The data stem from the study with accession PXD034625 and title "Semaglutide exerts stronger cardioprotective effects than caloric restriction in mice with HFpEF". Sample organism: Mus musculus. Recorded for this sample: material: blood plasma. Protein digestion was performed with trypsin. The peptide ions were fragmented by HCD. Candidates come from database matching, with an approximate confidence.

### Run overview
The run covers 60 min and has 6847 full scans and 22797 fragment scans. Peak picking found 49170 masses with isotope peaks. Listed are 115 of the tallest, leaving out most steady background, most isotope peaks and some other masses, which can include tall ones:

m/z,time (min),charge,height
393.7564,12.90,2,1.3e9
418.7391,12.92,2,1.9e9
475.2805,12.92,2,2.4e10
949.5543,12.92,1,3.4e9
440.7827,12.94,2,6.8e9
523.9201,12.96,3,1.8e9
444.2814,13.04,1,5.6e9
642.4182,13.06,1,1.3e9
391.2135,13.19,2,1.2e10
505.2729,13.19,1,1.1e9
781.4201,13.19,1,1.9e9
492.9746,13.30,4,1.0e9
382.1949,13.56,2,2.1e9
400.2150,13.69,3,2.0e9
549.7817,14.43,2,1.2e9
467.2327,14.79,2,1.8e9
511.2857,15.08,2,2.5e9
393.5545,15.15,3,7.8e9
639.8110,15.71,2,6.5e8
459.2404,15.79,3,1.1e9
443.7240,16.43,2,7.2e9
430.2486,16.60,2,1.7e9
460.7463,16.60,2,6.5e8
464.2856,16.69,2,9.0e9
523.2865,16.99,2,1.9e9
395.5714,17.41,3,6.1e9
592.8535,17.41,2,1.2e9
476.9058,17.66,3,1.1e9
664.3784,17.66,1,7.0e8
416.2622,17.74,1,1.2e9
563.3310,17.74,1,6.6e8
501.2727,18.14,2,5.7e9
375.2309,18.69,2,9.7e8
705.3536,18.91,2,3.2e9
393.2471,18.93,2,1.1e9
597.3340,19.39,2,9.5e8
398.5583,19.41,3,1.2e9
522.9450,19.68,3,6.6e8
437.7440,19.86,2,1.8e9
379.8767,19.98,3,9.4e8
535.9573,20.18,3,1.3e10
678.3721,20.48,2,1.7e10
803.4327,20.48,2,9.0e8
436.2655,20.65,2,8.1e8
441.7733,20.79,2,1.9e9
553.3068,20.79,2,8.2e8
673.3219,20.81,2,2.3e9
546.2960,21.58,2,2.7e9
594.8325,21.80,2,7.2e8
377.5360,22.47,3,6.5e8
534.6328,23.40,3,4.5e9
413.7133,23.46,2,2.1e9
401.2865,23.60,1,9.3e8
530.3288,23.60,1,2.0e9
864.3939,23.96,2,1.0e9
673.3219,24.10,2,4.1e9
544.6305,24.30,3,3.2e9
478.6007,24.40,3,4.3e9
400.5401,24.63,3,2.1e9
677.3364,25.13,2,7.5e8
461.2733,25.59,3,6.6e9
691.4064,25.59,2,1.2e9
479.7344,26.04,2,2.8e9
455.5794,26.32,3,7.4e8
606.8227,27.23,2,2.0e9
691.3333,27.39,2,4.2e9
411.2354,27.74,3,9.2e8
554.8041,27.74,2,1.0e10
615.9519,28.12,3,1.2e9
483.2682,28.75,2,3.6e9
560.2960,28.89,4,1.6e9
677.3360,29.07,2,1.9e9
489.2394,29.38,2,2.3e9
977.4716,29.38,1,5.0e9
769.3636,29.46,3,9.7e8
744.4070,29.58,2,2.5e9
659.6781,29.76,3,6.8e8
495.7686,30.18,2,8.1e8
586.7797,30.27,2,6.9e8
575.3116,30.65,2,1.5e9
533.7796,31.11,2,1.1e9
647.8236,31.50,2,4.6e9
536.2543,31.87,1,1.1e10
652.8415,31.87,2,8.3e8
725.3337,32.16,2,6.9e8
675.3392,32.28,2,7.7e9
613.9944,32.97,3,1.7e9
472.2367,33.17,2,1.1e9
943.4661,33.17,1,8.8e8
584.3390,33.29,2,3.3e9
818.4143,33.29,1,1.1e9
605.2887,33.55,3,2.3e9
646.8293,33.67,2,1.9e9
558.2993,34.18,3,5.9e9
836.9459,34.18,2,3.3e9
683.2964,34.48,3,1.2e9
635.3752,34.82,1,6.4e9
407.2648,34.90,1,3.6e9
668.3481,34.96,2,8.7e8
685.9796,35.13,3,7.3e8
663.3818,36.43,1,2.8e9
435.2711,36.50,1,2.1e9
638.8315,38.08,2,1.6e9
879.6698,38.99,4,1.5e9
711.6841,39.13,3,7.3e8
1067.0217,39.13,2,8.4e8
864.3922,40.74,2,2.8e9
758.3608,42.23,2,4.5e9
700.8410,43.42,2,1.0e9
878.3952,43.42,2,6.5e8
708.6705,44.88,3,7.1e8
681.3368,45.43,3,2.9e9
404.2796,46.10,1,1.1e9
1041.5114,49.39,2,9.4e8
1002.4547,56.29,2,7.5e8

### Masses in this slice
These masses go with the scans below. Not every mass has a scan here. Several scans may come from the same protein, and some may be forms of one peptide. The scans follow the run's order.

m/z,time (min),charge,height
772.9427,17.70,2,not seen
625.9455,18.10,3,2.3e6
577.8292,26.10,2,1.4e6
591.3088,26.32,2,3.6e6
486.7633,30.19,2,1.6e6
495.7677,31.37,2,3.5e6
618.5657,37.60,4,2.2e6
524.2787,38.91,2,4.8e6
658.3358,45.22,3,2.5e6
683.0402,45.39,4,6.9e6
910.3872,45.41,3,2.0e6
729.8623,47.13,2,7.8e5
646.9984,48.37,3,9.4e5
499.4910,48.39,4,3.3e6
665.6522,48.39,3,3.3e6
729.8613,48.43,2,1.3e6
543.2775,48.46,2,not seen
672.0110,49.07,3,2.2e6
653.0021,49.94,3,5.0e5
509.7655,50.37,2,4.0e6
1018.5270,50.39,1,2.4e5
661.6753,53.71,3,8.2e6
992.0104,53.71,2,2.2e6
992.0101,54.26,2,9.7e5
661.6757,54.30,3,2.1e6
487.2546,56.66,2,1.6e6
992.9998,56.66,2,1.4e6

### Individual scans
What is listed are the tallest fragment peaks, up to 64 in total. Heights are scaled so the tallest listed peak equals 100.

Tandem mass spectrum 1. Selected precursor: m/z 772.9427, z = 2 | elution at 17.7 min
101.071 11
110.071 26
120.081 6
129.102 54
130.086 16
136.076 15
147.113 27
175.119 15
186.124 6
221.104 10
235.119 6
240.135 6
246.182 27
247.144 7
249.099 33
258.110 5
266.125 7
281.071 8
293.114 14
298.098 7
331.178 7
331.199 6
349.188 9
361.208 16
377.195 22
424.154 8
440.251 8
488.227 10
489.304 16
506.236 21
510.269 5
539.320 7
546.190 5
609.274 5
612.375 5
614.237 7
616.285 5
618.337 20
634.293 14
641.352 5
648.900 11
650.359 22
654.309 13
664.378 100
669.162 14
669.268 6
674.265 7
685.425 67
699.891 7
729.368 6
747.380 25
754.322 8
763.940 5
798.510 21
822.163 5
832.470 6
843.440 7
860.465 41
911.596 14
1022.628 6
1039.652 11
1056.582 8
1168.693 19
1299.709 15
Fragment ions:
* 147.113 = y1+ +K
* 246.182 = y2+ +V
* 361.208 = y3+ +D
* 489.304 = y4+ +K
* 685.425 = y6+ +PV
* 798.510 = y7+ +L
* 911.596 = y8+ +L
* 1039.652 = y9+ +Q
* 1168.693 = y10+ +E
* 648.900 = y11++ +K
* 249.099 = b2+ +(-17.03)-QH
* 377.195 = b3+ +K
* 506.236 = b4+ +E
* 634.293 = b5+ +Q
* 747.380 = b6+ +L
* 860.465 = b7+ +L
* 1056.582 = b9+ +PV
* 1299.709 = b11+ +KD
* 650.359 = b11++
* 699.891 = b12++ +V
* 129.102 = y1-H2O+
* 130.086 = y1-NH3+
* 1022.628 = y9-NH3+
* 488.227 = b4-H2O+
* 616.285 = b5-H2O+
* 729.368 = b6-H2O+
* 843.440 = b7-NH3+
* 641.352 = b11-H2O++
* 221.104 = a2+
* 832.470 = a7+
* 763.940 = prec-H2O++
* 258.110 = int(EQ)
* 440.251 = int(PVKD)
* 539.320 = int(PVKDV)
* 101.071 = Imm-Q
* 110.071 = Imm-H
Possible identities:
1. (-17.03)-QHKEQLLPVKDVK - 0.99
Source protein: Complement factor B (Cfb, P04186)

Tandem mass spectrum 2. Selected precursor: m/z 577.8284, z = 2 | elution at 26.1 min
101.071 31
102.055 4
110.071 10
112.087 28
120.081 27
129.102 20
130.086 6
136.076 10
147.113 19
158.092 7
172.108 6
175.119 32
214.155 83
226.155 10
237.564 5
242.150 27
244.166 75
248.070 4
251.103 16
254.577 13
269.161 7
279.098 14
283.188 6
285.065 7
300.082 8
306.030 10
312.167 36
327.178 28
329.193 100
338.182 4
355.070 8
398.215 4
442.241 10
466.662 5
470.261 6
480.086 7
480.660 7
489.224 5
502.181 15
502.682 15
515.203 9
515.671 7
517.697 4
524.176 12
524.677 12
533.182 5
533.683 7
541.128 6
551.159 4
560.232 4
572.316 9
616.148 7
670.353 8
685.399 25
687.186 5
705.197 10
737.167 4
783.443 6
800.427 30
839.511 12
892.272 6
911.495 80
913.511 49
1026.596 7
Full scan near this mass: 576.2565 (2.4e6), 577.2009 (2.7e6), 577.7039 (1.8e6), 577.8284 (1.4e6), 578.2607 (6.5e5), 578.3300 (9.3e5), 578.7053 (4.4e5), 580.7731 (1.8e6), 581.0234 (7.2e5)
Fragment ions:
* 147.113 = y1+ +K
* 244.166 = y2+ +P
* 572.316 = y5+ +GRD
* 685.399 = y6+ +I
* 800.427 = y7+ +D
* 913.511 = y8+ +L
* 1026.596 = y9+ +L
* 242.150 = b2+ +(+57.02)-AL
* 470.261 = b4+ +LD
* 911.495 = b8+
* 129.102 = y1-H2O+
* 130.086 = y1-NH3+
* 226.155 = y2-H2O+
* 101.071 = a1+
* 214.155 = a2+
* 442.241 = int(DIGR)
* 112.087 = Imm-R-NH3
Possible identities:
1. (+57.02)-ALLDIGRDPK - 0.80
Source protein: Complement factor B (Cfb, P04186), if the peptide is right

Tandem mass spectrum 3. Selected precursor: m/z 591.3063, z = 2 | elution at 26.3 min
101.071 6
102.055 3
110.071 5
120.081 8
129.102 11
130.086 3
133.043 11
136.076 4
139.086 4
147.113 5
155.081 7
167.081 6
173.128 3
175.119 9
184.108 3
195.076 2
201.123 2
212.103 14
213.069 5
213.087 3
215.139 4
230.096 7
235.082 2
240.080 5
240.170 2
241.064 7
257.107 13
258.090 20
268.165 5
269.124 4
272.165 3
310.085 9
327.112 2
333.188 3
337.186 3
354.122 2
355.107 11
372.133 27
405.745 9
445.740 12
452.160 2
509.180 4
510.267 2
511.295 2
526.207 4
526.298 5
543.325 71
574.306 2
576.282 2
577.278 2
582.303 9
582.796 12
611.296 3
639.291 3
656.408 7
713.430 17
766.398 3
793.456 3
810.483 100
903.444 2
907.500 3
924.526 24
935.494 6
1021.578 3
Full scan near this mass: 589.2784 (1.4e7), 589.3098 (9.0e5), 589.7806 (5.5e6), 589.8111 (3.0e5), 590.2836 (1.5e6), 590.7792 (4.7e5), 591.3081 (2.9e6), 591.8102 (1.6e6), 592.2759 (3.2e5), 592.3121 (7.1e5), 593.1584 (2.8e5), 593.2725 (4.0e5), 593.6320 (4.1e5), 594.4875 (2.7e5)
Fragment ions:
* 175.119 = y1+ +R
* 333.188 = y3+ +GT
* 543.325 = y5+ +PI
* 272.165 = y5++
* 656.408 = y6+ +I
* 713.430 = y7+ +G
* 810.483 = y8+ +P
* 405.745 = y8++
* 924.526 = y9+ +N
* 1021.578 = y10+ +P
* 511.295 = y10++
* 258.090 = b2+ +C(+57.02)P
* 372.133 = b3+ +N
* 526.207 = b5+ +PG
* 639.291 = b6+ +I
* 526.298 = y5-NH3+
* 793.456 = y8-NH3+
* 907.500 = y9-NH3+
* 240.080 = b2-H2O+
* 354.122 = b3-H2O+
* 355.107 = b3-NH3+
* 452.160 = b4-NH3+
* 509.180 = b5-NH3+
* 133.043 = a1+
* 230.096 = a2+
* 611.296 = a6+
* 582.303 = prec-H2O++
* 582.796 = prec-NH3++
* 155.081 = int(PG)
* 184.108 = int(PN-CO)
* 212.103 = int(PN)
* 268.165 = int(PGI)
* 269.124 = int(NPG)
Possible identities:
1. C(+57.02)PNPGIPIGTR - 0.99
Source protein: Complement factor B (Cfb, P04186)

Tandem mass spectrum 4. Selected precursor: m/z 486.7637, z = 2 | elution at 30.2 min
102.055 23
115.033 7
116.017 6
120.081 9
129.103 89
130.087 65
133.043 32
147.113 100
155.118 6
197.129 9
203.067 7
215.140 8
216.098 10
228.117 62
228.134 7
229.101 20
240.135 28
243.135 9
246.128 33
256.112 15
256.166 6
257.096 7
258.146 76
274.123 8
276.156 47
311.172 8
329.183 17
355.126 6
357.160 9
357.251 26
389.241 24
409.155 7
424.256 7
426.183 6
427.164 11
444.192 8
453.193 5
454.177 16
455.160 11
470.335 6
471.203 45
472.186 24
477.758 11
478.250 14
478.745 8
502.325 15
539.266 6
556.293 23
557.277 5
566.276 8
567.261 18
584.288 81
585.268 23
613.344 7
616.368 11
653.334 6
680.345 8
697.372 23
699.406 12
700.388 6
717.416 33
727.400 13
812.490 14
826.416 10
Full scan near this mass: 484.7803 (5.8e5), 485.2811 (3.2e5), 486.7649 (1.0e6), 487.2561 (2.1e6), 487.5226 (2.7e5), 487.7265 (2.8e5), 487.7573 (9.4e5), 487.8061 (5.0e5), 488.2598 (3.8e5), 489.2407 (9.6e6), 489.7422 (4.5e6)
Fragment ions: no ion series assigned
Possible identities: no reliable match

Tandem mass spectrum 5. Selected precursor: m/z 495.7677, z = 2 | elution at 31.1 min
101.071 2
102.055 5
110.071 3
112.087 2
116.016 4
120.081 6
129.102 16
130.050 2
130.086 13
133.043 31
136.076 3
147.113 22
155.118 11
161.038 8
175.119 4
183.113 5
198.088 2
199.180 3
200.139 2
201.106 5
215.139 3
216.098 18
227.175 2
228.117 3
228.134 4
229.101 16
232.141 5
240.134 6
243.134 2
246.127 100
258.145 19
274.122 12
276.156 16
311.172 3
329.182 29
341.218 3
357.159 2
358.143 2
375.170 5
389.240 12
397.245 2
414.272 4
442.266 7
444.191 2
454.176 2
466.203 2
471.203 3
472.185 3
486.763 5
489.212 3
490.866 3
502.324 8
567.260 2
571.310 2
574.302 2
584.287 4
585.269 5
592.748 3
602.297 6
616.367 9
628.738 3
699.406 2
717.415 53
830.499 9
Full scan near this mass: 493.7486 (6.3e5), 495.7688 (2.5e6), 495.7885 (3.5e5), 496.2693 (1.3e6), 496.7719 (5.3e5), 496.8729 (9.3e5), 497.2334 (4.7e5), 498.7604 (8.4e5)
Fragment ions:
* 147.113 = y1+ +K
* 276.156 = y2+ +E
* 389.240 = y3+ +I
* 502.324 = y4+ +L
* 616.367 = y5+ +N
* 717.415 = y6+ +T
* 830.499 = y7+ +L
* 274.122 = b2+ +C(+57.02)L
* 375.170 = b3+ +T
* 489.212 = b4+ +N
* 602.297 = b5+ +L
* 129.102 = y1-H2O+
* 130.086 = y1-NH3+
* 258.145 = y2-H2O+
* 699.406 = y6-H2O+
* 357.159 = b3-H2O+
* 471.203 = b4-H2O+
* 472.185 = b4-NH3+
* 584.287 = b5-H2O+
* 585.269 = b5-NH3+
* 133.043 = a1+
* 246.127 = a2+
* 574.302 = a5+
* 486.763 = prec-H2O++
* 198.088 = int(TN-H2O)
* 199.180 = int(LI-CO)
* 200.139 = int(NL-CO)
* 215.139 = int(LT)
* 216.098 = int(TN)
* 227.175 = int(LI)
* 228.134 = int(NL)
* 243.134 = int(IE)
* 311.172 = int(LTN-H2O)
* 329.182 = int(LTN)
* 341.218 = int(NLI)
* 442.266 = int(LTNL)
* 102.055 = Imm-E
Possible identities:
1. C(+57.02)LTNLIEK - 0.99
Source protein: Complement factor B (Cfb, P04186)

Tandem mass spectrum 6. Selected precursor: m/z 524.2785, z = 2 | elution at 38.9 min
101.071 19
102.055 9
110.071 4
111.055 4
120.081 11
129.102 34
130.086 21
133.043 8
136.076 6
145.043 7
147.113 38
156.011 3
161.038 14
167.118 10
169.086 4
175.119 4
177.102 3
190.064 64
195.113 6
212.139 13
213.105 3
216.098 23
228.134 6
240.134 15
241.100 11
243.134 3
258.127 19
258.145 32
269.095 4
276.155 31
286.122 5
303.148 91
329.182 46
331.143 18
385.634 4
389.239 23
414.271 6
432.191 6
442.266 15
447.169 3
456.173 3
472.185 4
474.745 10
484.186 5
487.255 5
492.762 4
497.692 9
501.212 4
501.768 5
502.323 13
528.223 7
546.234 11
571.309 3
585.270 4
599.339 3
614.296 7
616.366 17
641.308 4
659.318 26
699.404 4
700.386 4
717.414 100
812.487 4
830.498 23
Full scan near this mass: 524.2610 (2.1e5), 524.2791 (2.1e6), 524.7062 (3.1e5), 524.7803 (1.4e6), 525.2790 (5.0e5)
Relative to scan 5, the neutral mass is about 57.02 Da heavier. The peaks in common include that scan's y1+, y2+, y3+, y4+, y5+, y6+ and y7+. Moved by the same mass: that scan's b2+ to 331.143, b3+ to 432.191, b4+ to 546.234, b5+ to 659.318.
Fragment ions:
* 147.113 = y1+ +K
* 276.155 = y2+ +E
* 389.239 = y3+ +I
* 502.323 = y4+ +L
* 616.366 = y5+ +N
* 717.414 = y6+ +T
* 830.498 = y7+ +L
* 331.143 = b2+ +(+57.02)-C(+57.02)L
* 432.191 = b3+ +T
* 546.234 = b4+ +N
* 659.318 = b5+ +L
* 129.102 = y1-H2O+
* 130.086 = y1-NH3+
* 258.145 = y2-H2O+
* 599.339 = y5-NH3+
* 699.404 = y6-H2O+
* 700.386 = y6-NH3+
* 812.487 = y7-H2O+
* 528.223 = b4-H2O+
* 641.308 = b5-H2O+
* 190.064 = a1+
* 303.148 = a2+
* 216.098 = int(TN)
* 228.134 = int(NL)
* 243.134 = int(IE)
* 329.182 = int(LTN)
* 442.266 = int(LTNL)
* 102.055 = Imm-E
* 133.043 = Imm-C(cam)
Possible identities:
1. (+57.02)-C(+57.02)LTNLIEK - 0.75
Source protein: Complement factor B (Cfb, P04186), if the peptide is right

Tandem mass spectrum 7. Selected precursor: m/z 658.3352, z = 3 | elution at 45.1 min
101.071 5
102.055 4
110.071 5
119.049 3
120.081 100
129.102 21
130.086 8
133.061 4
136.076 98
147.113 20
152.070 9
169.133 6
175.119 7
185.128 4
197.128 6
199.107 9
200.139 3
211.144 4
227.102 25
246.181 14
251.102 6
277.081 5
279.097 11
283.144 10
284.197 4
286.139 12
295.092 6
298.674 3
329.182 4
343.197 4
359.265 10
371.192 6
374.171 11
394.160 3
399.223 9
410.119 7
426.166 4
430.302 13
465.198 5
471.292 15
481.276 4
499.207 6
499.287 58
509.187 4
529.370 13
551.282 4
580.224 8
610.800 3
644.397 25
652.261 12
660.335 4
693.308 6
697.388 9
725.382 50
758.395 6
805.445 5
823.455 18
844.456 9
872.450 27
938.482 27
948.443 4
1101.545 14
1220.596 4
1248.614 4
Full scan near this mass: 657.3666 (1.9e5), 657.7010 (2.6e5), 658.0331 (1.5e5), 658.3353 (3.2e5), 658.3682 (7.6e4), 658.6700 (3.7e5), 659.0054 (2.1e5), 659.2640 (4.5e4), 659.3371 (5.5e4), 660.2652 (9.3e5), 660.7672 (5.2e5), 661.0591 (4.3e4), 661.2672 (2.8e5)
Fragment ions: no ion series assigned
Possible identities: unknown

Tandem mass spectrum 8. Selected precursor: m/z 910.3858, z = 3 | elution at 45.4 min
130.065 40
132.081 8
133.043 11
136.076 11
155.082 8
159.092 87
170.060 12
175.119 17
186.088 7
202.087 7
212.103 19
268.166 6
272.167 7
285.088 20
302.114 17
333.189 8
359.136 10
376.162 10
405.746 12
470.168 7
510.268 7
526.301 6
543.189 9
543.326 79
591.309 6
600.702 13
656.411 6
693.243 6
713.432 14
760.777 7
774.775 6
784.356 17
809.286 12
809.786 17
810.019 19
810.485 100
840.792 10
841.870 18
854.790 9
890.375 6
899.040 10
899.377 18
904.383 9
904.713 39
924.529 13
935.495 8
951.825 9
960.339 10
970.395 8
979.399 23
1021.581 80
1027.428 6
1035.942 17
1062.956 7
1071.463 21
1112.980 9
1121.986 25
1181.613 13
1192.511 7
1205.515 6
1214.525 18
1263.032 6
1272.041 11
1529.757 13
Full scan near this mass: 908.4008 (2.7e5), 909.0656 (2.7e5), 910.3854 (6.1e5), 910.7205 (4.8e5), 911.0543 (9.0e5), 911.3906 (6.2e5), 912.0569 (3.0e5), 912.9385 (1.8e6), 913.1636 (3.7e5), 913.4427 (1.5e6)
Against scan 3, this peptide measures about 1547.54 Da heavier. Recurring here: scan 3's y5+, y5++, y6+, y7+, y8+, y8++, y9+ and y10+.
Fragment ions:
* 175.119 = y1+ +R
* 333.189 = y3+ +GT
* 543.326 = y5+ +PI
* 272.167 = y5++
* 656.411 = y6+ +I
* 713.432 = y7+ +G
* 810.485 = y8+ +P
* 405.746 = y8++
* 924.529 = y9+ +N
* 1021.581 = y10+ +P
* 1181.613 = y11+ +C(+57.02)
* 591.309 = y11++
* 1529.757 = y15+
* 899.377 = y17++ +D(+37.95)D
* 979.399 = y18++ +C(+57.02)
* 1035.942 = y19++ +I
* 1071.463 = y20++ +A
* 1121.986 = y21++ +T
* 1214.525 = y23++ +GQ
* 810.019 = y23+++
* 1272.041 = y24++ +D
* 302.114 = b2+ +WD
* 359.136 = b3+ +G
* 526.301 = y5-NH3+
* 890.375 = y17-H2O++
* 970.395 = y18-H2O++
* 1027.428 = y19-NH3++
* 1112.980 = y21-H2O++
* 1205.515 = y23-H2O++
* 1263.032 = y24-H2O++
* 470.168 = b4-NH3+
* 904.383 = prec-H2O+++
* 904.713 = prec-NH3+++
* 155.082 = int(PG)
* 186.088 = int(GQ)
* 212.103 = int(PN)
* 268.166 = int(PGI)
* 133.043 = Imm-C(cam)
* 136.076 = Imm-Y
* 159.092 = Imm-W
Possible identities:
1. WDGQTAIC(+57.02)DDGAGYC(+57.02)PNPGIPIGTR + a calcium ion in place of two protons (+37.947 Da) (site open) - 0.90
Source protein: Complement factor B (Cfb, P04186)

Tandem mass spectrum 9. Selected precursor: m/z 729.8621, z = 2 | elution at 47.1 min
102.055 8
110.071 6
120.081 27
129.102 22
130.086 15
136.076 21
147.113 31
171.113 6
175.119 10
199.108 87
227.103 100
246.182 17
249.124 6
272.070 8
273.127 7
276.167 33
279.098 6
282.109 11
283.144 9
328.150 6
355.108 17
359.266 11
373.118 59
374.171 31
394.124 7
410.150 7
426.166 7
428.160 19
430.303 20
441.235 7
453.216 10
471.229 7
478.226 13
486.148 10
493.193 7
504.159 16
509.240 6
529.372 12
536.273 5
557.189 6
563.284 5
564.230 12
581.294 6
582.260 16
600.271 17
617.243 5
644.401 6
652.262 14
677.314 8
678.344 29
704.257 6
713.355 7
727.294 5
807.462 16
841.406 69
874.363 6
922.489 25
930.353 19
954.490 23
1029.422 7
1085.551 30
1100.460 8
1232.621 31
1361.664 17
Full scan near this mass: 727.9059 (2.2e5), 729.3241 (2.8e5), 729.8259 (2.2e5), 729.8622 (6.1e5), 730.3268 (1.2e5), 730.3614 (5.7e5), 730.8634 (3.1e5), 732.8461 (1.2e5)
Fragment ions:
* 147.113 = y1+ +K
* 246.182 = y2+ +V
* 359.266 = y3+ +L
* 430.303 = y4+ +A
* 529.372 = y5+ +V
* 644.401 = y6+ +D
* 807.462 = y7+ +Y
* 922.489 = y8+ +D
* 1085.551 = y9+ +Y
* 1232.621 = y10+ +F
* 1361.664 = y11+ +E
* 227.103 = b2+ +PE
* 374.171 = b3+ +F
* 652.262 = b5+ +YD
* 930.353 = b7+ +YD
* 1029.422 = b8+ +V
* 1100.460 = b9+ +A
* 129.102 = y1-H2O+
* 130.086 = y1-NH3+
* 199.108 = a2+
* 171.113 = int(VA)
* 279.098 = int(YD)
* 394.124 = int(DYD)
* 426.166 = int(FYD)
* 493.193 = int(DYDV)
* 557.189 = int(YDYD)
* 102.055 = Imm-E
* 120.081 = Imm-F
* 136.076 = Imm-Y
Possible identities:
1. PEFYDYDVALVK - 0.99
Source protein: Complement factor B (Cfb, P04186)

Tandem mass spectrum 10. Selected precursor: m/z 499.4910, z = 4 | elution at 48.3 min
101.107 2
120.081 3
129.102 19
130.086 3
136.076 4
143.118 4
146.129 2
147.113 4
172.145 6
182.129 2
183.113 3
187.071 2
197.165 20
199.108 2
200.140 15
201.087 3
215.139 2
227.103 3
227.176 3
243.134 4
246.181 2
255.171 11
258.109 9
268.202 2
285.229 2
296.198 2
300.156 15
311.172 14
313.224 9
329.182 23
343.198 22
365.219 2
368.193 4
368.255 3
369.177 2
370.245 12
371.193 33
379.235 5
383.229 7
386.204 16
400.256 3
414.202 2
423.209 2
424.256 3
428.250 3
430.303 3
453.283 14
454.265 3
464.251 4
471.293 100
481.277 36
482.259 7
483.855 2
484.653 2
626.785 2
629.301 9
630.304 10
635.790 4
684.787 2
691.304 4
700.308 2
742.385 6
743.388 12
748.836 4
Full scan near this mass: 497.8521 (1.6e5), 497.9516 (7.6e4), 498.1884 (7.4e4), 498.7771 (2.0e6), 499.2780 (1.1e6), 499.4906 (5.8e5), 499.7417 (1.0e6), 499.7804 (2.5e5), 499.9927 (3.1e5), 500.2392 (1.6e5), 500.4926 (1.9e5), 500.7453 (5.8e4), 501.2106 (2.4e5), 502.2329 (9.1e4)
Relative to scan 9, this peptide measures about 536.23 Da heavier. The peaks in common include scan 9's y1+, y2+ and y4+.
Fragment ions:
* 147.113 = y1+ +K
* 246.181 = y2+ +V
* 430.303 = y4+ +AL
* 423.209 = y7++ +YD(+37.95)V
* 635.790 = y10++ +FYD
* 700.308 = y11++ +E
* 748.836 = y12++ +P
* 200.140 = b2+ +KA
* 329.182 = b3+ +E
* 386.204 = b4+ +G
* 129.102 = y1-H2O+
* 130.086 = y1-NH3+
* 414.202 = y7-H2O++
* 626.785 = y10-H2O++
* 691.304 = y11-H2O++
* 182.129 = b2-H2O+
* 183.113 = b2-NH3+
* 311.172 = b3-H2O+
* 368.193 = b4-H2O+
* 369.177 = b4-NH3+
* 481.277 = b5-H2O+
* 482.259 = b5-NH3+
* 101.107 = a1+
* 172.145 = a2+
* 258.109 = int(AEG)
* 300.156 = int(EGI)
* 371.193 = int(AEGI)
* 120.081 = Imm-F
* 136.076 = Imm-Y
Possible identities:
1. KAEGIPEFYDYDVALVK and a calcium ion in place of two protons (+37.947 Da), position not fixed by the fragments - 0.90
Source protein: Complement factor B (Cfb, P04186)

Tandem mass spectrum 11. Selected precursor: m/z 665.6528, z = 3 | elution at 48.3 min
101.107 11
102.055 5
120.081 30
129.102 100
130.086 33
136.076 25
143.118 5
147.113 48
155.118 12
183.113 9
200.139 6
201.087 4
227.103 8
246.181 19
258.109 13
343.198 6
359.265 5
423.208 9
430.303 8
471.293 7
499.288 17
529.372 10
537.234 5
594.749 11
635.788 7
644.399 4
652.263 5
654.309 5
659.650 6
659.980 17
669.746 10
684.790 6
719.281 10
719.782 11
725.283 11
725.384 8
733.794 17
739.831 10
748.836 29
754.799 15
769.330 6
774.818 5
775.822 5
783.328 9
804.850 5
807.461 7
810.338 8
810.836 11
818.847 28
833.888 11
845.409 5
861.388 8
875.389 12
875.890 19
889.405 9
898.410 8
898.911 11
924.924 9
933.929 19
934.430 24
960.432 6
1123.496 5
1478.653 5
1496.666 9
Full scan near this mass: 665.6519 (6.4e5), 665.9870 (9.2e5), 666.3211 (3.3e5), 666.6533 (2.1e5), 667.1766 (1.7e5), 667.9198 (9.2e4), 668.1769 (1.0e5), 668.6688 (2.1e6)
Same neutral mass as scan 10, at another charge and at about the same time. Shared peaks include scan 10's b2+, y1+, y2+, y4+, y7++, y10++ and y12++.
Fragment ions:
* 147.113 = y1+ +K
* 246.181 = y2+ +V
* 359.265 = y3+ +L
* 430.303 = y4+ +A
* 529.372 = y5+ +V
* 845.409 = y7+ +YD(+37.95)
* 423.208 = y7++
* 960.432 = y8+ +D
* 1123.496 = y9+ +Y
* 635.788 = y10++ +F
* 1496.666 = y12+ +PE
* 748.836 = y12++
* 833.888 = y14++ +GI
* 898.410 = y15++ +E
* 933.929 = y16++ +A
* 200.139 = b2+ +KA
* 499.288 = b5+ +EGI
* 725.384 = b7+ +PE
* 733.794 = b12++
* 783.328 = b13++ +V
* 818.847 = b14++ +A
* 875.389 = b15++ +L
* 924.924 = b16++ +V
* 129.102 = y1-H2O+
* 130.086 = y1-NH3+
* 1478.653 = y12-H2O+
* 739.831 = y12-H2O++
* 889.405 = y15-H2O++
* 183.113 = b2-NH3+
* 725.283 = b12-NH3++
* 774.818 = b13-NH3++
* 810.338 = b14-NH3++
* 101.107 = a1+
* 471.293 = a5+
* 659.650 = prec-H2O+++
* 659.980 = prec-NH3+++
* 201.087 = int(AE)
* 227.103 = int(PE)
* 258.109 = int(AEG)
* 537.234 = int(PEFY)
* 652.263 = int(PEFYD)
* 102.055 = Imm-E
* 120.081 = Imm-F
* 136.076 = Imm-Y
* 810.836 = b14-NH3++ isotope
* 875.890 = b15++ isotope
* 898.911 = y15++ isotope
* 934.430 = y16++ isotope
Possible identities:
1. KAEGIPEFYDYDVALVK with a calcium ion in place of two protons (+37.947 Da) (unlocalised) - 0.90
Source protein: Complement factor B (Cfb, P04186)

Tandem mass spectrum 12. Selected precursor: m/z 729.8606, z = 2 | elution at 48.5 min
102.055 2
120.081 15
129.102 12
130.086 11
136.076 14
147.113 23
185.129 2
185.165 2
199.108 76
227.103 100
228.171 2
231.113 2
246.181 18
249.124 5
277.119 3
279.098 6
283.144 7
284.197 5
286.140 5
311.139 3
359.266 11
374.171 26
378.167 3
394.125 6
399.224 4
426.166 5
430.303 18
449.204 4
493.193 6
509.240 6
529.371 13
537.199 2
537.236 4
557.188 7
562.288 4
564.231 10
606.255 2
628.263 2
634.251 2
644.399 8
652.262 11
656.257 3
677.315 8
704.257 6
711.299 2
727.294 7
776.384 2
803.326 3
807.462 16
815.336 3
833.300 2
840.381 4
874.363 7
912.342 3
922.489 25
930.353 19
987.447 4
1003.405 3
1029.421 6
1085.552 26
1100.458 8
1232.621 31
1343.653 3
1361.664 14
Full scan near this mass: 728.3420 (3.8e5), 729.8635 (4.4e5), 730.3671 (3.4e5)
Same precursor as scan 9. Shared peaks include scan 9's y4+, y5+, y6+, y7+, y8+, y9+, y10+ and y11+.
Fragment ions:
* 147.113 = y1+ +K
* 246.181 = y2+ +V
* 359.266 = y3+ +L
* 430.303 = y4+ +A
* 529.371 = y5+ +V
* 644.399 = y6+ +D
* 807.462 = y7+ +Y
* 922.489 = y8+ +D
* 1085.552 = y9+ +Y
* 1232.621 = y10+ +F
* 1361.664 = y11+ +E
* 227.103 = b2+ +PE
* 374.171 = b3+ +F
* 537.236 = b4+ +Y
* 652.262 = b5+ +D
* 930.353 = b7+ +YD
* 1029.421 = b8+ +V
* 1100.458 = b9+ +A
* 129.102 = y1-H2O+
* 130.086 = y1-NH3+
* 228.171 = y2-H2O+
* 1343.653 = y11-H2O+
* 634.251 = b5-H2O+
* 912.342 = b7-H2O+
* 199.108 = a2+
* 509.240 = a4+
* 185.129 = int(AL)
* 249.124 = int(EF-CO)
* 277.119 = int(EF)
* 279.098 = int(YD)
* 283.144 = int(FY-CO)
* 284.197 = int(VAL)
* 286.140 = int(DVA)
* 311.139 = int(FY)
* 378.167 = int(YDV)
* 394.125 = int(DYD)
* 399.224 = int(DVAL)
* 426.166 = int(FYD)
* 449.204 = int(YDVA)
* 493.193 = int(DYDV)
* 557.188 = int(YDYD)
* 102.055 = Imm-E
* 120.081 = Imm-F
* 136.076 = Imm-Y
Possible identities:
1. PEFYDYDVALVK - 0.99
Source protein: Complement factor B (Cfb, P04186)

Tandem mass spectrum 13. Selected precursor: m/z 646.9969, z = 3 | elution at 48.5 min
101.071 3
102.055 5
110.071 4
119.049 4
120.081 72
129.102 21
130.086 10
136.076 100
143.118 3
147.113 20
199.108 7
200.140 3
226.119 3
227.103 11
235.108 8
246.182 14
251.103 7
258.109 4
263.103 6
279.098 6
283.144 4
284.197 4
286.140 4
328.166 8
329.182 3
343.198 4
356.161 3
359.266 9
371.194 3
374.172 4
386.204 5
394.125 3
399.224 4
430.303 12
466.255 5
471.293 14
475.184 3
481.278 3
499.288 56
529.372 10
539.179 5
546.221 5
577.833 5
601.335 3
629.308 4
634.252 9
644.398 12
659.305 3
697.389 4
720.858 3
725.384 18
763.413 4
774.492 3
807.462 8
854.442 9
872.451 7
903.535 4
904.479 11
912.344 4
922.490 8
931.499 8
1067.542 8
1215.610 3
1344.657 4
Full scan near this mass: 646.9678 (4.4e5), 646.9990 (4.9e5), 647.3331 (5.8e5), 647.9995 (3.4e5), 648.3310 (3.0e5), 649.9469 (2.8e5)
Fragment ions: no ion series assigned
Possible identities: no confident match

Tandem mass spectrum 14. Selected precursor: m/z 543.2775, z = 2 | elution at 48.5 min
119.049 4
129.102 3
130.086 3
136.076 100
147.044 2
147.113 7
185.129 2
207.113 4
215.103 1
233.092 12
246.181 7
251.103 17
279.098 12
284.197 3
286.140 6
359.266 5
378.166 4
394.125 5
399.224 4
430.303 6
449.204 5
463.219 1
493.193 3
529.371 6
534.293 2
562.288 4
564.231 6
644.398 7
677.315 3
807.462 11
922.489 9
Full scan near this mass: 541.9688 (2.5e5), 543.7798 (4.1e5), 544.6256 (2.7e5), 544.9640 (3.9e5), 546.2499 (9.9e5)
Relative to scan 12, the neutral mass is about 373.17 Da lighter. Shared peaks include scan 12's y1+, y2+, y3+, y4+, y5+, y6+, y7+ and y8+. Moved by the same mass: scan 12's b5+ to 279.098 (b2+ here).
Fragment ions:
* 147.113 = y1+ +K
* 246.181 = y2+ +V
* 359.266 = y3+ +L
* 430.303 = y4+ +A
* 529.371 = y5+ +V
* 644.398 = y6+ +D
* 807.462 = y7+ +Y
* 922.489 = y8+ +D
* 279.098 = b2+ +YD
* 129.102 = y1-H2O+
* 130.086 = y1-NH3+
* 251.103 = a2+
* 185.129 = int(AL)
* 215.103 = int(DV)
* 284.197 = int(VAL)
* 286.140 = int(DVA)
* 378.166 = int(YDV)
* 394.125 = int(DYD)
* 399.224 = int(DVAL)
* 449.204 = int(YDVA)
* 493.193 = int(DYDV)
* 136.076 = Imm-Y
Possible identities:
1. YDYDVALVK - 0.99
Source protein: Complement factor B (Cfb, P04186)

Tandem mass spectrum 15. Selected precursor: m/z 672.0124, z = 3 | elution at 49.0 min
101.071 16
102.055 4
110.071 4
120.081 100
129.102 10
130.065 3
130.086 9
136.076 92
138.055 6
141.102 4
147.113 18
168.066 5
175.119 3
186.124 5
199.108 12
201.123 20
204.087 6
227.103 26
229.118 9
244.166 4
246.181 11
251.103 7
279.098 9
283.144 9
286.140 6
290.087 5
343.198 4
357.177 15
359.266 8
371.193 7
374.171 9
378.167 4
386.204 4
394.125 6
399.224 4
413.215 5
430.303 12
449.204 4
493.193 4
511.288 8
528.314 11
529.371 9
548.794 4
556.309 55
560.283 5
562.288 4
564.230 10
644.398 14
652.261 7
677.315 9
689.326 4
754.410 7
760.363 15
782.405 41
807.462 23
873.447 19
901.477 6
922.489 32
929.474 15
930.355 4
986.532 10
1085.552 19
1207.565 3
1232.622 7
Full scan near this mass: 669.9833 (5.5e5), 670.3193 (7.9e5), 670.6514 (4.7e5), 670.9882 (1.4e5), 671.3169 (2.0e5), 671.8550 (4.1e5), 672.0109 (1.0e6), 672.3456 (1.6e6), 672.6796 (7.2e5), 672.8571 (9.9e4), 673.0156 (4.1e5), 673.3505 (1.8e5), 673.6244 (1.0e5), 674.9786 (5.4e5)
Fragment ions:
* 147.113 = y1+ +K
* 246.181 = y2+ +V
* 359.266 = y3+ +L
* 430.303 = y4+ +A
* 529.371 = y5+ +V
* 644.398 = y6+ +D
* 807.462 = y7+ +Y
* 922.489 = y8+ +D
* 1085.552 = y9+ +Y
* 1232.622 = y10+ +F
* 186.124 = b1+ +(+57.02)-K
* 386.204 = b3+ +AE
* 556.309 = b5+ +GI
* 782.405 = b7+ +PE
* 929.474 = b8+ +F
* 1207.565 = b10+ +YD
* 129.102 = y1-H2O+
* 130.086 = y1-NH3+
* 120.081 = b2-H2O++
* 528.314 = a5+
* 754.410 = a7+
* 901.477 = a8+
* 199.108 = int(PE-CO)
* 227.103 = int(PE)
* 251.103 = int(YD-CO)
* 279.098 = int(YD)
* 286.140 = int(DVA)
* 371.193 = int(AEGI)
* 374.171 = int(PEF)
* 378.167 = int(YDV)
* 394.125 = int(DYD)
* 399.224 = int(DVAL)
* 449.204 = int(YDVA)
* 493.193 = int(DYDV)
* 652.261 = int(PEFYD)
* 102.055 = Imm-E
* 136.076 = Imm-Y
Possible identities:
1. (+57.02)-KAEGIPEFYDYDVALVK - 0.45
2. K(+57.02)AEGIPEFYDYDVALVK - 0.40
Source protein: Complement factor B (Cfb, P04186)

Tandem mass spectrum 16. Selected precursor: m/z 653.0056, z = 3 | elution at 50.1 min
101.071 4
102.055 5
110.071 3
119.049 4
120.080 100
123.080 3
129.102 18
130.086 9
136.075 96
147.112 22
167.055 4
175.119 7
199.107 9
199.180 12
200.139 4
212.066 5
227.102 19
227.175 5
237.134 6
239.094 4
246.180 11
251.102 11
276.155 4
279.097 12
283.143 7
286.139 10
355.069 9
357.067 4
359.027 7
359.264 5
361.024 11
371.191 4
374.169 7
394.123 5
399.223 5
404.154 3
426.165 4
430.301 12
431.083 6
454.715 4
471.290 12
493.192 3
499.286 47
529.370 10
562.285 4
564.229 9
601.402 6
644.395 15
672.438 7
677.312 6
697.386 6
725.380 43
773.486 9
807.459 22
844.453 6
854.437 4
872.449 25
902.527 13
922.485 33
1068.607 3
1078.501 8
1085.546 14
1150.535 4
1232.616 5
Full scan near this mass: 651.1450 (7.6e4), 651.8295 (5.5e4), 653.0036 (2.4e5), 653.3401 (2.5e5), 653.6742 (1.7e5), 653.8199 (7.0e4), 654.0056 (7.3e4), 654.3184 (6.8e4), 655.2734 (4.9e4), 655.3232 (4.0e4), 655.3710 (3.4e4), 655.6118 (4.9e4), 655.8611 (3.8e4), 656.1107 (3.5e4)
Compared with scan 10, the neutral mass is about 37.94 Da lighter. Shared peaks include scan 10's b2+, y1+, y2+ and y4+.
Fragment ions:
* 147.112 = y1+ +K
* 246.180 = y2+ +V
* 359.264 = y3+ +L
* 430.301 = y4+ +A
* 529.370 = y5+ +V
* 644.395 = y6+ +D
* 807.459 = y7+ +Y
* 922.485 = y8+ +D
* 1085.546 = y9+ +Y
* 1232.616 = y10+ +F
* 200.139 = b2+ +KA
* 499.286 = b5+ +EGI
* 725.380 = b7+ +PE
* 872.449 = b8+ +F
* 1150.535 = b10+ +YD
* 129.102 = y1-H2O+
* 130.086 = y1-NH3+
* 854.437 = b8-H2O+
* 471.290 = a5+
* 697.386 = a7+
* 844.453 = a8+
* 199.107 = int(PE-CO)
* 227.102 = int(PE)
* 251.102 = int(YD-CO)
* 279.097 = int(YD)
* 286.139 = int(DVA)
* 371.191 = int(AEGI)
* 374.169 = int(PEF)
* 394.123 = int(DYD)
* 399.223 = int(DVAL)
* 426.165 = int(FYD)
* 493.192 = int(DYDV)
* 102.055 = Imm-E
* 120.080 = Imm-F
* 136.075 = Imm-Y
Possible identities:
1. KAEGIPEFYDYDVALVK - 0.99
Source protein: Complement factor B (Cfb, P04186)

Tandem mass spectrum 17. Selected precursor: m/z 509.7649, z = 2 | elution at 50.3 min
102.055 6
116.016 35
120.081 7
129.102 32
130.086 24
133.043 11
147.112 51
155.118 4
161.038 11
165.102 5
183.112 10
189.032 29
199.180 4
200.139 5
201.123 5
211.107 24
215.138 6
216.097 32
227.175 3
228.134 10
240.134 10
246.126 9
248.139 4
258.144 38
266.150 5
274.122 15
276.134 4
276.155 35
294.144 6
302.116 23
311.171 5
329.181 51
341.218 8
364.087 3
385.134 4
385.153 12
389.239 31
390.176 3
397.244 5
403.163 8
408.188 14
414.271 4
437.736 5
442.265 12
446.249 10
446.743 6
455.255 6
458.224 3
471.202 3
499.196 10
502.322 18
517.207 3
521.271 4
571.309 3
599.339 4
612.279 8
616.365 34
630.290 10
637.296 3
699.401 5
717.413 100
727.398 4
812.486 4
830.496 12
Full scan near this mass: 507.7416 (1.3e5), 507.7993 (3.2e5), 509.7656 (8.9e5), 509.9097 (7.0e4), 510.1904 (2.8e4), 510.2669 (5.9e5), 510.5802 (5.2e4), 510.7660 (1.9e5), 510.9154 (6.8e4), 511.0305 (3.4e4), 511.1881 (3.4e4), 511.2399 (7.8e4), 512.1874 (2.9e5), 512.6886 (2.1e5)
Against scan 5, the neutral mass is about 27.99 Da heavier. The peaks in common include that scan's y1+, y2+, y3+, y4+, y5+, y6+ and y7+. Shifted by that mass: scan 5's b2+ to 302.116, b3+ to 403.163, b4+ to 517.207, b5+ to 630.290.
Fragment ions:
* 147.112 = y1+ +K
* 276.155 = y2+ +E
* 389.239 = y3+ +I
* 502.322 = y4+ +L
* 616.365 = y5+ +N
* 717.413 = y6+ +T
* 830.496 = y7+ +L
* 189.032 = b1+ +(+27.99)-C(+57.02)
* 302.116 = b2+ +L
* 403.163 = b3+ +T
* 517.207 = b4+ +N
* 630.290 = b5+ +L
* 129.102 = y1-H2O+
* 130.086 = y1-NH3+
* 258.144 = y2-H2O+
* 599.339 = y5-NH3+
* 699.401 = y6-H2O+
* 812.486 = y7-H2O+
* 385.153 = b3-H2O+
* 499.196 = b4-H2O+
* 612.279 = b5-H2O+
* 161.038 = a1+
* 274.122 = a2+
* 199.180 = int(LI-CO)
* 200.139 = int(NL-CO)
* 215.138 = int(LT)
* 216.097 = int(TN)
* 227.175 = int(LI)
* 228.134 = int(NL)
* 311.171 = int(LTN-H2O)
* 329.181 = int(LTN)
* 341.218 = int(NLI)
* 442.265 = int(LTNL)
* 102.055 = Imm-E
* 133.043 = Imm-C(cam)
Possible identities:
1. (+27.99)-C(+57.02)LTNLIEK - 0.90
Source protein: Complement factor B (Cfb, P04186)

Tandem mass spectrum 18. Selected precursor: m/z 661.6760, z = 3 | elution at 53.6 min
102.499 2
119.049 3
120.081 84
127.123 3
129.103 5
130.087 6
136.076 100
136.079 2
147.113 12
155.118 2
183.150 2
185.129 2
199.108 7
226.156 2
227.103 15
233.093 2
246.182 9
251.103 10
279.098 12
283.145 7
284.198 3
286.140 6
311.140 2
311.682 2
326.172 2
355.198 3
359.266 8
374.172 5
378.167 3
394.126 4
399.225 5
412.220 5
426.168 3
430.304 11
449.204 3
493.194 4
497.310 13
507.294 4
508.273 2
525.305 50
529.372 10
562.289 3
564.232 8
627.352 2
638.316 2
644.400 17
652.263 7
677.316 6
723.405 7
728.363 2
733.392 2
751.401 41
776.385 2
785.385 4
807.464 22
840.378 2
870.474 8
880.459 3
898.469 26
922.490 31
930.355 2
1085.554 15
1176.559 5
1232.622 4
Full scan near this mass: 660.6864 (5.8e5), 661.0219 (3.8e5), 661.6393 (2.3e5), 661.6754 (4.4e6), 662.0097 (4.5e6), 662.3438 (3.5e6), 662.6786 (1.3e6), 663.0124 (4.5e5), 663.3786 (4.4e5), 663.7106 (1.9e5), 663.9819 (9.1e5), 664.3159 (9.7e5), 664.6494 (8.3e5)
Compared with scan 16, this peptide measures about 26.01 Da heavier. Shared peaks include scan 16's y3+, y4+, y5+, y6+, y7+, y8+, y9+ and y10+. Shifted by that mass: that scan's b2+ to 226.156, b5+ to 525.305, b7+ to 751.401, b8+ to 898.469, b10+ to 1176.559.
Fragment ions:
* 147.113 = y1+ +K
* 246.182 = y2+ +V
* 359.266 = y3+ +L
* 430.304 = y4+ +A
* 529.372 = y5+ +V
* 644.400 = y6+ +D
* 807.464 = y7+ +Y
* 922.490 = y8+ +D
* 1085.554 = y9+ +Y
* 1232.622 = y10+ +F
* 155.118 = b1+ +(+26.02)-K
* 226.156 = b2+ +A
* 355.198 = b3+ +E
* 412.220 = b4+ +G
* 525.305 = b5+ +I
* 311.682 = b6++ +P
* 751.401 = b7+ +E
* 898.469 = b8+ +F
* 1176.559 = b10+ +YD
* 129.103 = y1-H2O+
* 130.087 = y1-NH3+
* 507.294 = b5-H2O+
* 508.273 = b5-NH3+
* 733.392 = b7-H2O+
* 880.459 = b8-H2O+
* 127.123 = a1+
* 497.310 = a5+
* 723.405 = a7+
* 870.474 = a8+
* 185.129 = int(AL)
* 199.108 = int(PE-CO)
* 227.103 = int(PE)
* 251.103 = int(YD-CO)
* 279.098 = int(YD)
* 283.145 = int(FY-CO)
* 284.198 = int(VAL)
* 286.140 = int(DVA)
* 311.140 = int(FY)
* 374.172 = int(PEF)
* 378.167 = int(YDV)
* 394.126 = int(DYD)
* 399.225 = int(DVAL)
* 426.168 = int(FYD)
* 449.204 = int(YDVA)
* 493.194 = int(DYDV)
* 652.263 = int(PEFYD)
* 120.081 = Imm-F
* 136.076 = Imm-Y
Possible identities:
1. (+26.02)-KAEGIPEFYDYDVALVK - 0.90
Source protein: Complement factor B (Cfb, P04186)

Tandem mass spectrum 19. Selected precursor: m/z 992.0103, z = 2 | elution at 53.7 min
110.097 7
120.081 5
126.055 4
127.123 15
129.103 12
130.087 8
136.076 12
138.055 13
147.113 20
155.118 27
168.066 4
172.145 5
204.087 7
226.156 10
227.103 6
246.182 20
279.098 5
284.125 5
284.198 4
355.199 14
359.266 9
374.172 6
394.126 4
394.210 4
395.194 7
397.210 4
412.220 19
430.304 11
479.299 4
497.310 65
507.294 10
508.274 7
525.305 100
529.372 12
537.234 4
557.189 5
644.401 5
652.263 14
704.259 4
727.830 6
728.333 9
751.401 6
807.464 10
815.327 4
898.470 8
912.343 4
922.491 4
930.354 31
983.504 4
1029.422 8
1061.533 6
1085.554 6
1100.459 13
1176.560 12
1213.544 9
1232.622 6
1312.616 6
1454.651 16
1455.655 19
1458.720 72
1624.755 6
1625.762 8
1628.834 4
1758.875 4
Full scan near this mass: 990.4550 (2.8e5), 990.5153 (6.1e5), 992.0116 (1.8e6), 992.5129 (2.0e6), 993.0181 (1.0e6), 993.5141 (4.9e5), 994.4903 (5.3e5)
The same neutral mass as scan 18, in a different charge state and at about the same time. Shared peaks include that scan's y3+, y4+, y5+, y6+, y7+, y8+, y9+ and y10+.
Fragment ions:
* 147.113 = y1+ +K
* 246.182 = y2+ +V
* 359.266 = y3+ +L
* 430.304 = y4+ +A
* 529.372 = y5+ +V
* 644.401 = y6+ +D
* 807.464 = y7+ +Y
* 922.491 = y8+ +D
* 1085.554 = y9+ +Y
* 1232.622 = y10+ +F
* 1458.720 = y12+ +PE
* 1628.834 = y14+ +GI
* 155.118 = b1+ +(+26.02)-K
* 226.156 = b2+ +A
* 355.199 = b3+ +E
* 412.220 = b4+ +G
* 525.305 = b5+ +I
* 751.401 = b7+ +PE
* 898.470 = b8+ +F
* 1061.533 = b9+ +Y
* 1176.560 = b10+ +D
* 1454.651 = b12+ +YD
* 727.830 = b12++
* 1624.755 = b14+ +VA
* 129.103 = y1-H2O+
* 130.087 = y1-NH3+
* 394.210 = b4-H2O+
* 395.194 = b4-NH3+
* 507.294 = b5-H2O+
* 508.274 = b5-NH3+
* 127.123 = a1+
* 497.310 = a5+
* 983.504 = prec-NH3++
* 227.103 = int(PE)
* 279.098 = int(YD)
* 284.198 = int(VAL)
* 374.172 = int(PEF)
* 394.126 = int(DYD)
* 397.210 = int(EGIP)
* 537.234 = int(PEFY)
* 557.189 = int(YDYD)
* 652.263 = int(PEFYD)
* 815.327 = int(PEFYDY)
* 120.081 = Imm-F
* 136.076 = Imm-Y
* 728.333 = b12++ isotope
* 1455.655 = b12+ isotope
* 1625.762 = b14+ isotope
Possible identities:
1. (+26.02)-KAEGIPEFYDYDVALVK - 0.90
Source protein: Complement factor B (Cfb, P04186)

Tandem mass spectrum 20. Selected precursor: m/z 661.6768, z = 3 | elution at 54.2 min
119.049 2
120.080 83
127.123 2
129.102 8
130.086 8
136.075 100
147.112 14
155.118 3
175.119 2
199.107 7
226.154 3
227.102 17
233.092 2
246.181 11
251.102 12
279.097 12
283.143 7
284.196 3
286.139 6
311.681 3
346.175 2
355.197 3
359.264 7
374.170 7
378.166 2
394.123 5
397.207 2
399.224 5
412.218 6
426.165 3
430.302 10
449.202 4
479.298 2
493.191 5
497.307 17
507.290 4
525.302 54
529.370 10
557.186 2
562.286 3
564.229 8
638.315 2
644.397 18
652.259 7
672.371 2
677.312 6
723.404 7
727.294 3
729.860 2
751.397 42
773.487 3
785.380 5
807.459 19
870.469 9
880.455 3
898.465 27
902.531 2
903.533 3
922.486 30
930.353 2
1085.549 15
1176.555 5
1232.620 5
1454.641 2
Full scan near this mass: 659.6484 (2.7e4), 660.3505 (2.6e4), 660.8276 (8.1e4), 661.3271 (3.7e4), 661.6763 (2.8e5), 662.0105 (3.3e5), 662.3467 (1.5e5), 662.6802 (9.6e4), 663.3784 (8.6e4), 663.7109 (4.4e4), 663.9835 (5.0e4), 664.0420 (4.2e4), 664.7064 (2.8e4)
Same precursor as scan 18. Recurring here: scan 18's y3+, y4+, y5+, y6+, y7+, y8+, y9+ and y10+.
Fragment ions:
* 147.112 = y1+ +K
* 246.181 = y2+ +V
* 359.264 = y3+ +L
* 430.302 = y4+ +A
* 529.370 = y5+ +V
* 644.397 = y6+ +D
* 807.459 = y7+ +Y
* 922.486 = y8+ +D
* 1085.549 = y9+ +Y
* 1232.620 = y10+ +F
* 729.860 = y12++ +PE
* 155.118 = b1+ +(+26.02)-K
* 226.154 = b2+ +A
* 355.197 = b3+ +E
* 412.218 = b4+ +G
* 525.302 = b5+ +I
* 311.681 = b6++ +P
* 751.397 = b7+ +E
* 898.465 = b8+ +F
* 1176.555 = b10+ +YD
* 1454.641 = b12+ +YD
* 129.102 = y1-H2O+
* 130.086 = y1-NH3+
* 507.290 = b5-H2O+
* 880.455 = b8-H2O+
* 127.123 = a1+
* 497.307 = a5+
* 723.404 = a7+
* 870.469 = a8+
* 199.107 = int(PE-CO)
* 227.102 = int(PE)
* 251.102 = int(YD-CO)
* 279.097 = int(YD)
* 284.196 = int(VAL)
* 286.139 = int(DVA)
* 374.170 = int(PEF)
* 378.166 = int(YDV)
* 394.123 = int(DYD)
* 397.207 = int(EGIP)
* 399.224 = int(DVAL)
* 426.165 = int(FYD)
* 449.202 = int(YDVA)
* 493.191 = int(DYDV)
* 557.186 = int(YDYD)
* 652.259 = int(PEFYD)
* 120.080 = Imm-F
* 136.075 = Imm-Y
Possible identities:
1. (+26.02)-KAEGIPEFYDYDVALVK - 0.90
Source protein: Complement factor B (Cfb, P04186)

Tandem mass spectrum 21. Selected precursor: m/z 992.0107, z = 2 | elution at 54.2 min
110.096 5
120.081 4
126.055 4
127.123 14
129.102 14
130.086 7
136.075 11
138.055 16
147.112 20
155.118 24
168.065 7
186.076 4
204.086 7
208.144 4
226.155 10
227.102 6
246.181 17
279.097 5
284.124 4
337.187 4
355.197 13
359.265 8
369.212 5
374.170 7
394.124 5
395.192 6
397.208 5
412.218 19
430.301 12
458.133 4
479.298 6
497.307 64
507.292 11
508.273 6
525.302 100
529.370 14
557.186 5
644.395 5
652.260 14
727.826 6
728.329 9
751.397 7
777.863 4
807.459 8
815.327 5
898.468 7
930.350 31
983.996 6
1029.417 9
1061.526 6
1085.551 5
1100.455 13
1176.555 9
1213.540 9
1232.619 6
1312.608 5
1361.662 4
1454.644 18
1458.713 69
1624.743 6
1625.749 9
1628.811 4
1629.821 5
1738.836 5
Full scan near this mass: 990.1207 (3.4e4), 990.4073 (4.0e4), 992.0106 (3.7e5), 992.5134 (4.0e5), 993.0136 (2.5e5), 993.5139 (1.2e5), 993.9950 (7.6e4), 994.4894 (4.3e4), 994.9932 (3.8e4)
The same neutral mass as scan 18, at another charge. Shared peaks include that scan's y2+, y3+, y4+, y5+, y6+, y7+, y9+ and y10+.
Fragment ions:
* 147.112 = y1+ +K
* 246.181 = y2+ +V
* 359.265 = y3+ +L
* 430.301 = y4+ +A
* 529.370 = y5+ +V
* 644.395 = y6+ +D
* 807.459 = y7+ +Y
* 1085.551 = y9+ +YD
* 1232.619 = y10+ +F
* 1361.662 = y11+ +E
* 1458.713 = y12+ +P
* 1628.811 = y14+ +GI
* 155.118 = b1+ +(+26.02)-K
* 226.155 = b2+ +A
* 355.197 = b3+ +E
* 412.218 = b4+ +G
* 525.302 = b5+ +I
* 751.397 = b7+ +PE
* 898.468 = b8+ +F
* 1061.526 = b9+ +Y
* 1176.555 = b10+ +D
* 1454.644 = b12+ +YD
* 727.826 = b12++
* 1624.743 = b14+ +VA
* 129.102 = y1-H2O+
* 130.086 = y1-NH3+
* 208.144 = b2-H2O+
* 337.187 = b3-H2O+
* 395.192 = b4-NH3+
* 507.292 = b5-H2O+
* 508.273 = b5-NH3+
* 127.123 = a1+
* 497.307 = a5+
* 227.102 = int(PE)
* 279.097 = int(YD)
* 374.170 = int(PEF)
* 394.124 = int(DYD)
* 397.208 = int(EGIP)
* 557.186 = int(YDYD)
* 652.260 = int(PEFYD)
* 815.327 = int(PEFYDY)
* 120.081 = Imm-F
* 136.075 = Imm-Y
* 728.329 = b12++ isotope
* 1625.749 = b14+ isotope
* 1629.821 = y14+ isotope
Possible identities:
1. (+26.02)-KAEGIPEFYDYDVALVK - 0.90
Source protein: Complement factor B (Cfb, P04186)

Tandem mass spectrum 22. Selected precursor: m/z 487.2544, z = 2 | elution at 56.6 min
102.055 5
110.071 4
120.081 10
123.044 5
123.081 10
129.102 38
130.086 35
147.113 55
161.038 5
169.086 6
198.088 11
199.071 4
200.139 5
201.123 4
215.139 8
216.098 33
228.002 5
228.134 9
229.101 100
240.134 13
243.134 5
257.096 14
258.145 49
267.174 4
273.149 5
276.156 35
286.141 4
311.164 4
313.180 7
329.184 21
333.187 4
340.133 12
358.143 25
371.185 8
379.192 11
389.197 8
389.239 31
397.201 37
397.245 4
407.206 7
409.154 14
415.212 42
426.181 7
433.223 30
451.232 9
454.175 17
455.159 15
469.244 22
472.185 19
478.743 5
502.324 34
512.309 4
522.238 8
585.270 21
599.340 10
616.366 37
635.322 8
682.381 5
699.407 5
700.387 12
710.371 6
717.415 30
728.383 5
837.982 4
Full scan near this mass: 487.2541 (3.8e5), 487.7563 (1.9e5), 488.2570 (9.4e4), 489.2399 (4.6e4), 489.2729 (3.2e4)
Compared with scan 5, this peptide measures about 17.03 Da lighter. Recurring here: scan 5's y1+, y2+, y3+, y4+, y5+ and y6+. Shifted by that mass: that scan's b2+ to 257.096, b3+ to 358.143, b4+ to 472.185, b5+ to 585.270.
Fragment ions:
* 147.113 = y1+ +K
* 276.156 = y2+ +E
* 389.239 = y3+ +I
* 502.324 = y4+ +L
* 616.366 = y5+ +N
* 717.415 = y6+ +T
* 257.096 = b2+ +C(+39.99)L
* 358.143 = b3+ +T
* 472.185 = b4+ +N
* 585.270 = b5+ +L
* 129.102 = y1-H2O+
* 130.086 = y1-NH3+
* 258.145 = y2-H2O+
* 599.340 = y5-NH3+
* 699.407 = y6-H2O+
* 700.387 = y6-NH3+
* 340.133 = b3-H2O+
* 454.175 = b4-H2O+
* 455.159 = b4-NH3+
* 229.101 = a2+
* 478.743 = prec-NH3++
* 198.088 = int(TN-H2O)
* 200.139 = int(NL-CO)
* 215.139 = int(LT)
* 216.098 = int(TN)
* 228.134 = int(NL)
* 243.134 = int(IE)
* 329.184 = int(LTN)
* 102.055 = Imm-E
Possible identities:
1. C(+39.99)LTNLIEK - 0.75
Source protein: Complement factor B (Cfb, P04186), if the peptide is right

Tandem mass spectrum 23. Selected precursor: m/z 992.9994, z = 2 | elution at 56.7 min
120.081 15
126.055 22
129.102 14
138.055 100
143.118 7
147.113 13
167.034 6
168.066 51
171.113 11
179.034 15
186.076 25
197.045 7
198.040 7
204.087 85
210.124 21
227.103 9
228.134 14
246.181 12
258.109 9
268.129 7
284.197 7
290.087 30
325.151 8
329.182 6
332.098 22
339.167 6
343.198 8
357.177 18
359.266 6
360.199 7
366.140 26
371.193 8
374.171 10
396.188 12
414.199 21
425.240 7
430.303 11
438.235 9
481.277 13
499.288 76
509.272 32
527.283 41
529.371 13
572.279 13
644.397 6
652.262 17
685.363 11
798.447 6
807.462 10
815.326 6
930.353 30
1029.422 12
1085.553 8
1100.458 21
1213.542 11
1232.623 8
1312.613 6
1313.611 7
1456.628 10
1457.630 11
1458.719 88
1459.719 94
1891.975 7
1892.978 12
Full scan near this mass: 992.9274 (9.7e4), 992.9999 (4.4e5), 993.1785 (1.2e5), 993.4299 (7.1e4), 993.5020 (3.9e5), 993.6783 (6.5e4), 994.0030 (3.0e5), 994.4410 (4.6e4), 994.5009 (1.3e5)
Compared with scan 16, this peptide measures about 27.99 Da heavier. The peaks in common include that scan's y2+, y3+, y4+, y5+, y6+, y7+, y9+ and y10+. Shifted by that mass: scan 16's b2+ to 228.134, b5+ to 527.283.
Fragment ions:
* 147.113 = y1+ +K
* 246.181 = y2+ +V
* 359.266 = y3+ +L
* 430.303 = y4+ +A
* 529.371 = y5+ +V
* 644.397 = y6+ +D
* 807.462 = y7+ +Y
* 1085.553 = y9+ +YD
* 1232.623 = y10+ +F
* 1458.719 = y12+ +PE
* 228.134 = b2+ +K(+27.99)A
* 357.177 = b3+ +E
* 414.199 = b4+ +G
* 527.283 = b5+ +I
* 1456.628 = b12+
* 210.124 = b2-H2O+
* 339.167 = b3-H2O+
* 396.188 = b4-H2O+
* 509.272 = b5-H2O+
* 129.102 = a1+
* 329.182 = a3+
* 499.288 = a5+
* 258.109 = int(AEG)
* 284.197 = int(VAL)
* 371.193 = int(AEGI)
* 374.171 = int(PEF)
* 652.262 = int(PEFYD)
* 815.326 = int(PEFYDY)
* 120.081 = Imm-F
* 1457.630 = b12+ isotope
* 1459.719 = y12+ isotope
Possible identities:
1. K(+27.99)AEGIPEFYDYDVALVK - 0.55
2. (+27.99)-KAEGIPEFYDYDVALVK - 0.30
Source protein: Complement factor B (Cfb, P04186)

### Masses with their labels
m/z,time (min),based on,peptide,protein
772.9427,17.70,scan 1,(-17.03)-QHKEQLLPVKDVK,Cfb
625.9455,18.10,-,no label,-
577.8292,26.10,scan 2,(+57.02)-ALLDIGRDPK (uncertain),"Cfb, if the peptide is right"
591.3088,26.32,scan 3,C(+57.02)PNPGIPIGTR,Cfb
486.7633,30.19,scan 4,no label,-
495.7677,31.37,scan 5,C(+57.02)LTNLIEK,Cfb
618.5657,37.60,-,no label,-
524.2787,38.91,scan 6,(+57.02)-C(+57.02)LTNLIEK (uncertain),"Cfb, if the peptide is right"
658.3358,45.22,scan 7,no label,-
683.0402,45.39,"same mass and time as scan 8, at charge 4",WDGQTAIC(+57.02)DDGAGYC(+57.02)PNPGIPIGTR + a calcium ion in place of two protons (+37.947 Da) (site open),Cfb
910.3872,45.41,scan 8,"WDGQTAIC(+57.02)DDGAGYC(+57.02)PNPGIPIGTR, carrying a calcium ion in place of two protons (+37.947 Da) at an undetermined site",Cfb
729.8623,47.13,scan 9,PEFYDYDVALVK,Cfb
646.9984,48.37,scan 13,no label,-
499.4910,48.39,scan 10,"KAEGIPEFYDYDVALVK, carrying a calcium ion in place of two protons (+37.947 Da) at an undetermined site",Cfb
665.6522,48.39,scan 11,"KAEGIPEFYDYDVALVK plus a calcium ion in place of two protons (+37.947 Da), site not determined",Cfb
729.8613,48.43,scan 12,PEFYDYDVALVK,Cfb
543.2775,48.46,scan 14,YDYDVALVK,Cfb
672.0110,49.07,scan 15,(+57.02)-KAEGIPEFYDYDVALVK (site uncertain),Cfb
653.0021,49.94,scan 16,KAEGIPEFYDYDVALVK,Cfb
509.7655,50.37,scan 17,(+27.99)-C(+57.02)LTNLIEK,Cfb
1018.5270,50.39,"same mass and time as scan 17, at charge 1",(+27.99)-C(+57.02)LTNLIEK,Cfb
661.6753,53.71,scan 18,(+26.02)-KAEGIPEFYDYDVALVK,Cfb
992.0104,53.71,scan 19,(+26.02)-KAEGIPEFYDYDVALVK,Cfb
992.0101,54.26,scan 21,(+26.02)-KAEGIPEFYDYDVALVK,Cfb
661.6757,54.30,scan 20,(+26.02)-KAEGIPEFYDYDVALVK,Cfb
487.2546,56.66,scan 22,C(+39.99)LTNLIEK (uncertain),"Cfb, if the peptide is right"
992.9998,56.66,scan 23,K(+27.99)AEGIPEFYDYDVALVK (site uncertain),Cfb

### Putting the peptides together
- Scans 1, 3, 5, 8, 9, 10, 11, 12, 14, 15, 16, 17, 18, 19, 20, 21 and 23: 7 peptides of Complement factor B (Cfb, P04186). These scans cover residues 148-172, 289-296, 562-578 and 614-626 of its 761 residues. Scans 2, 6 and 22 may belong here too.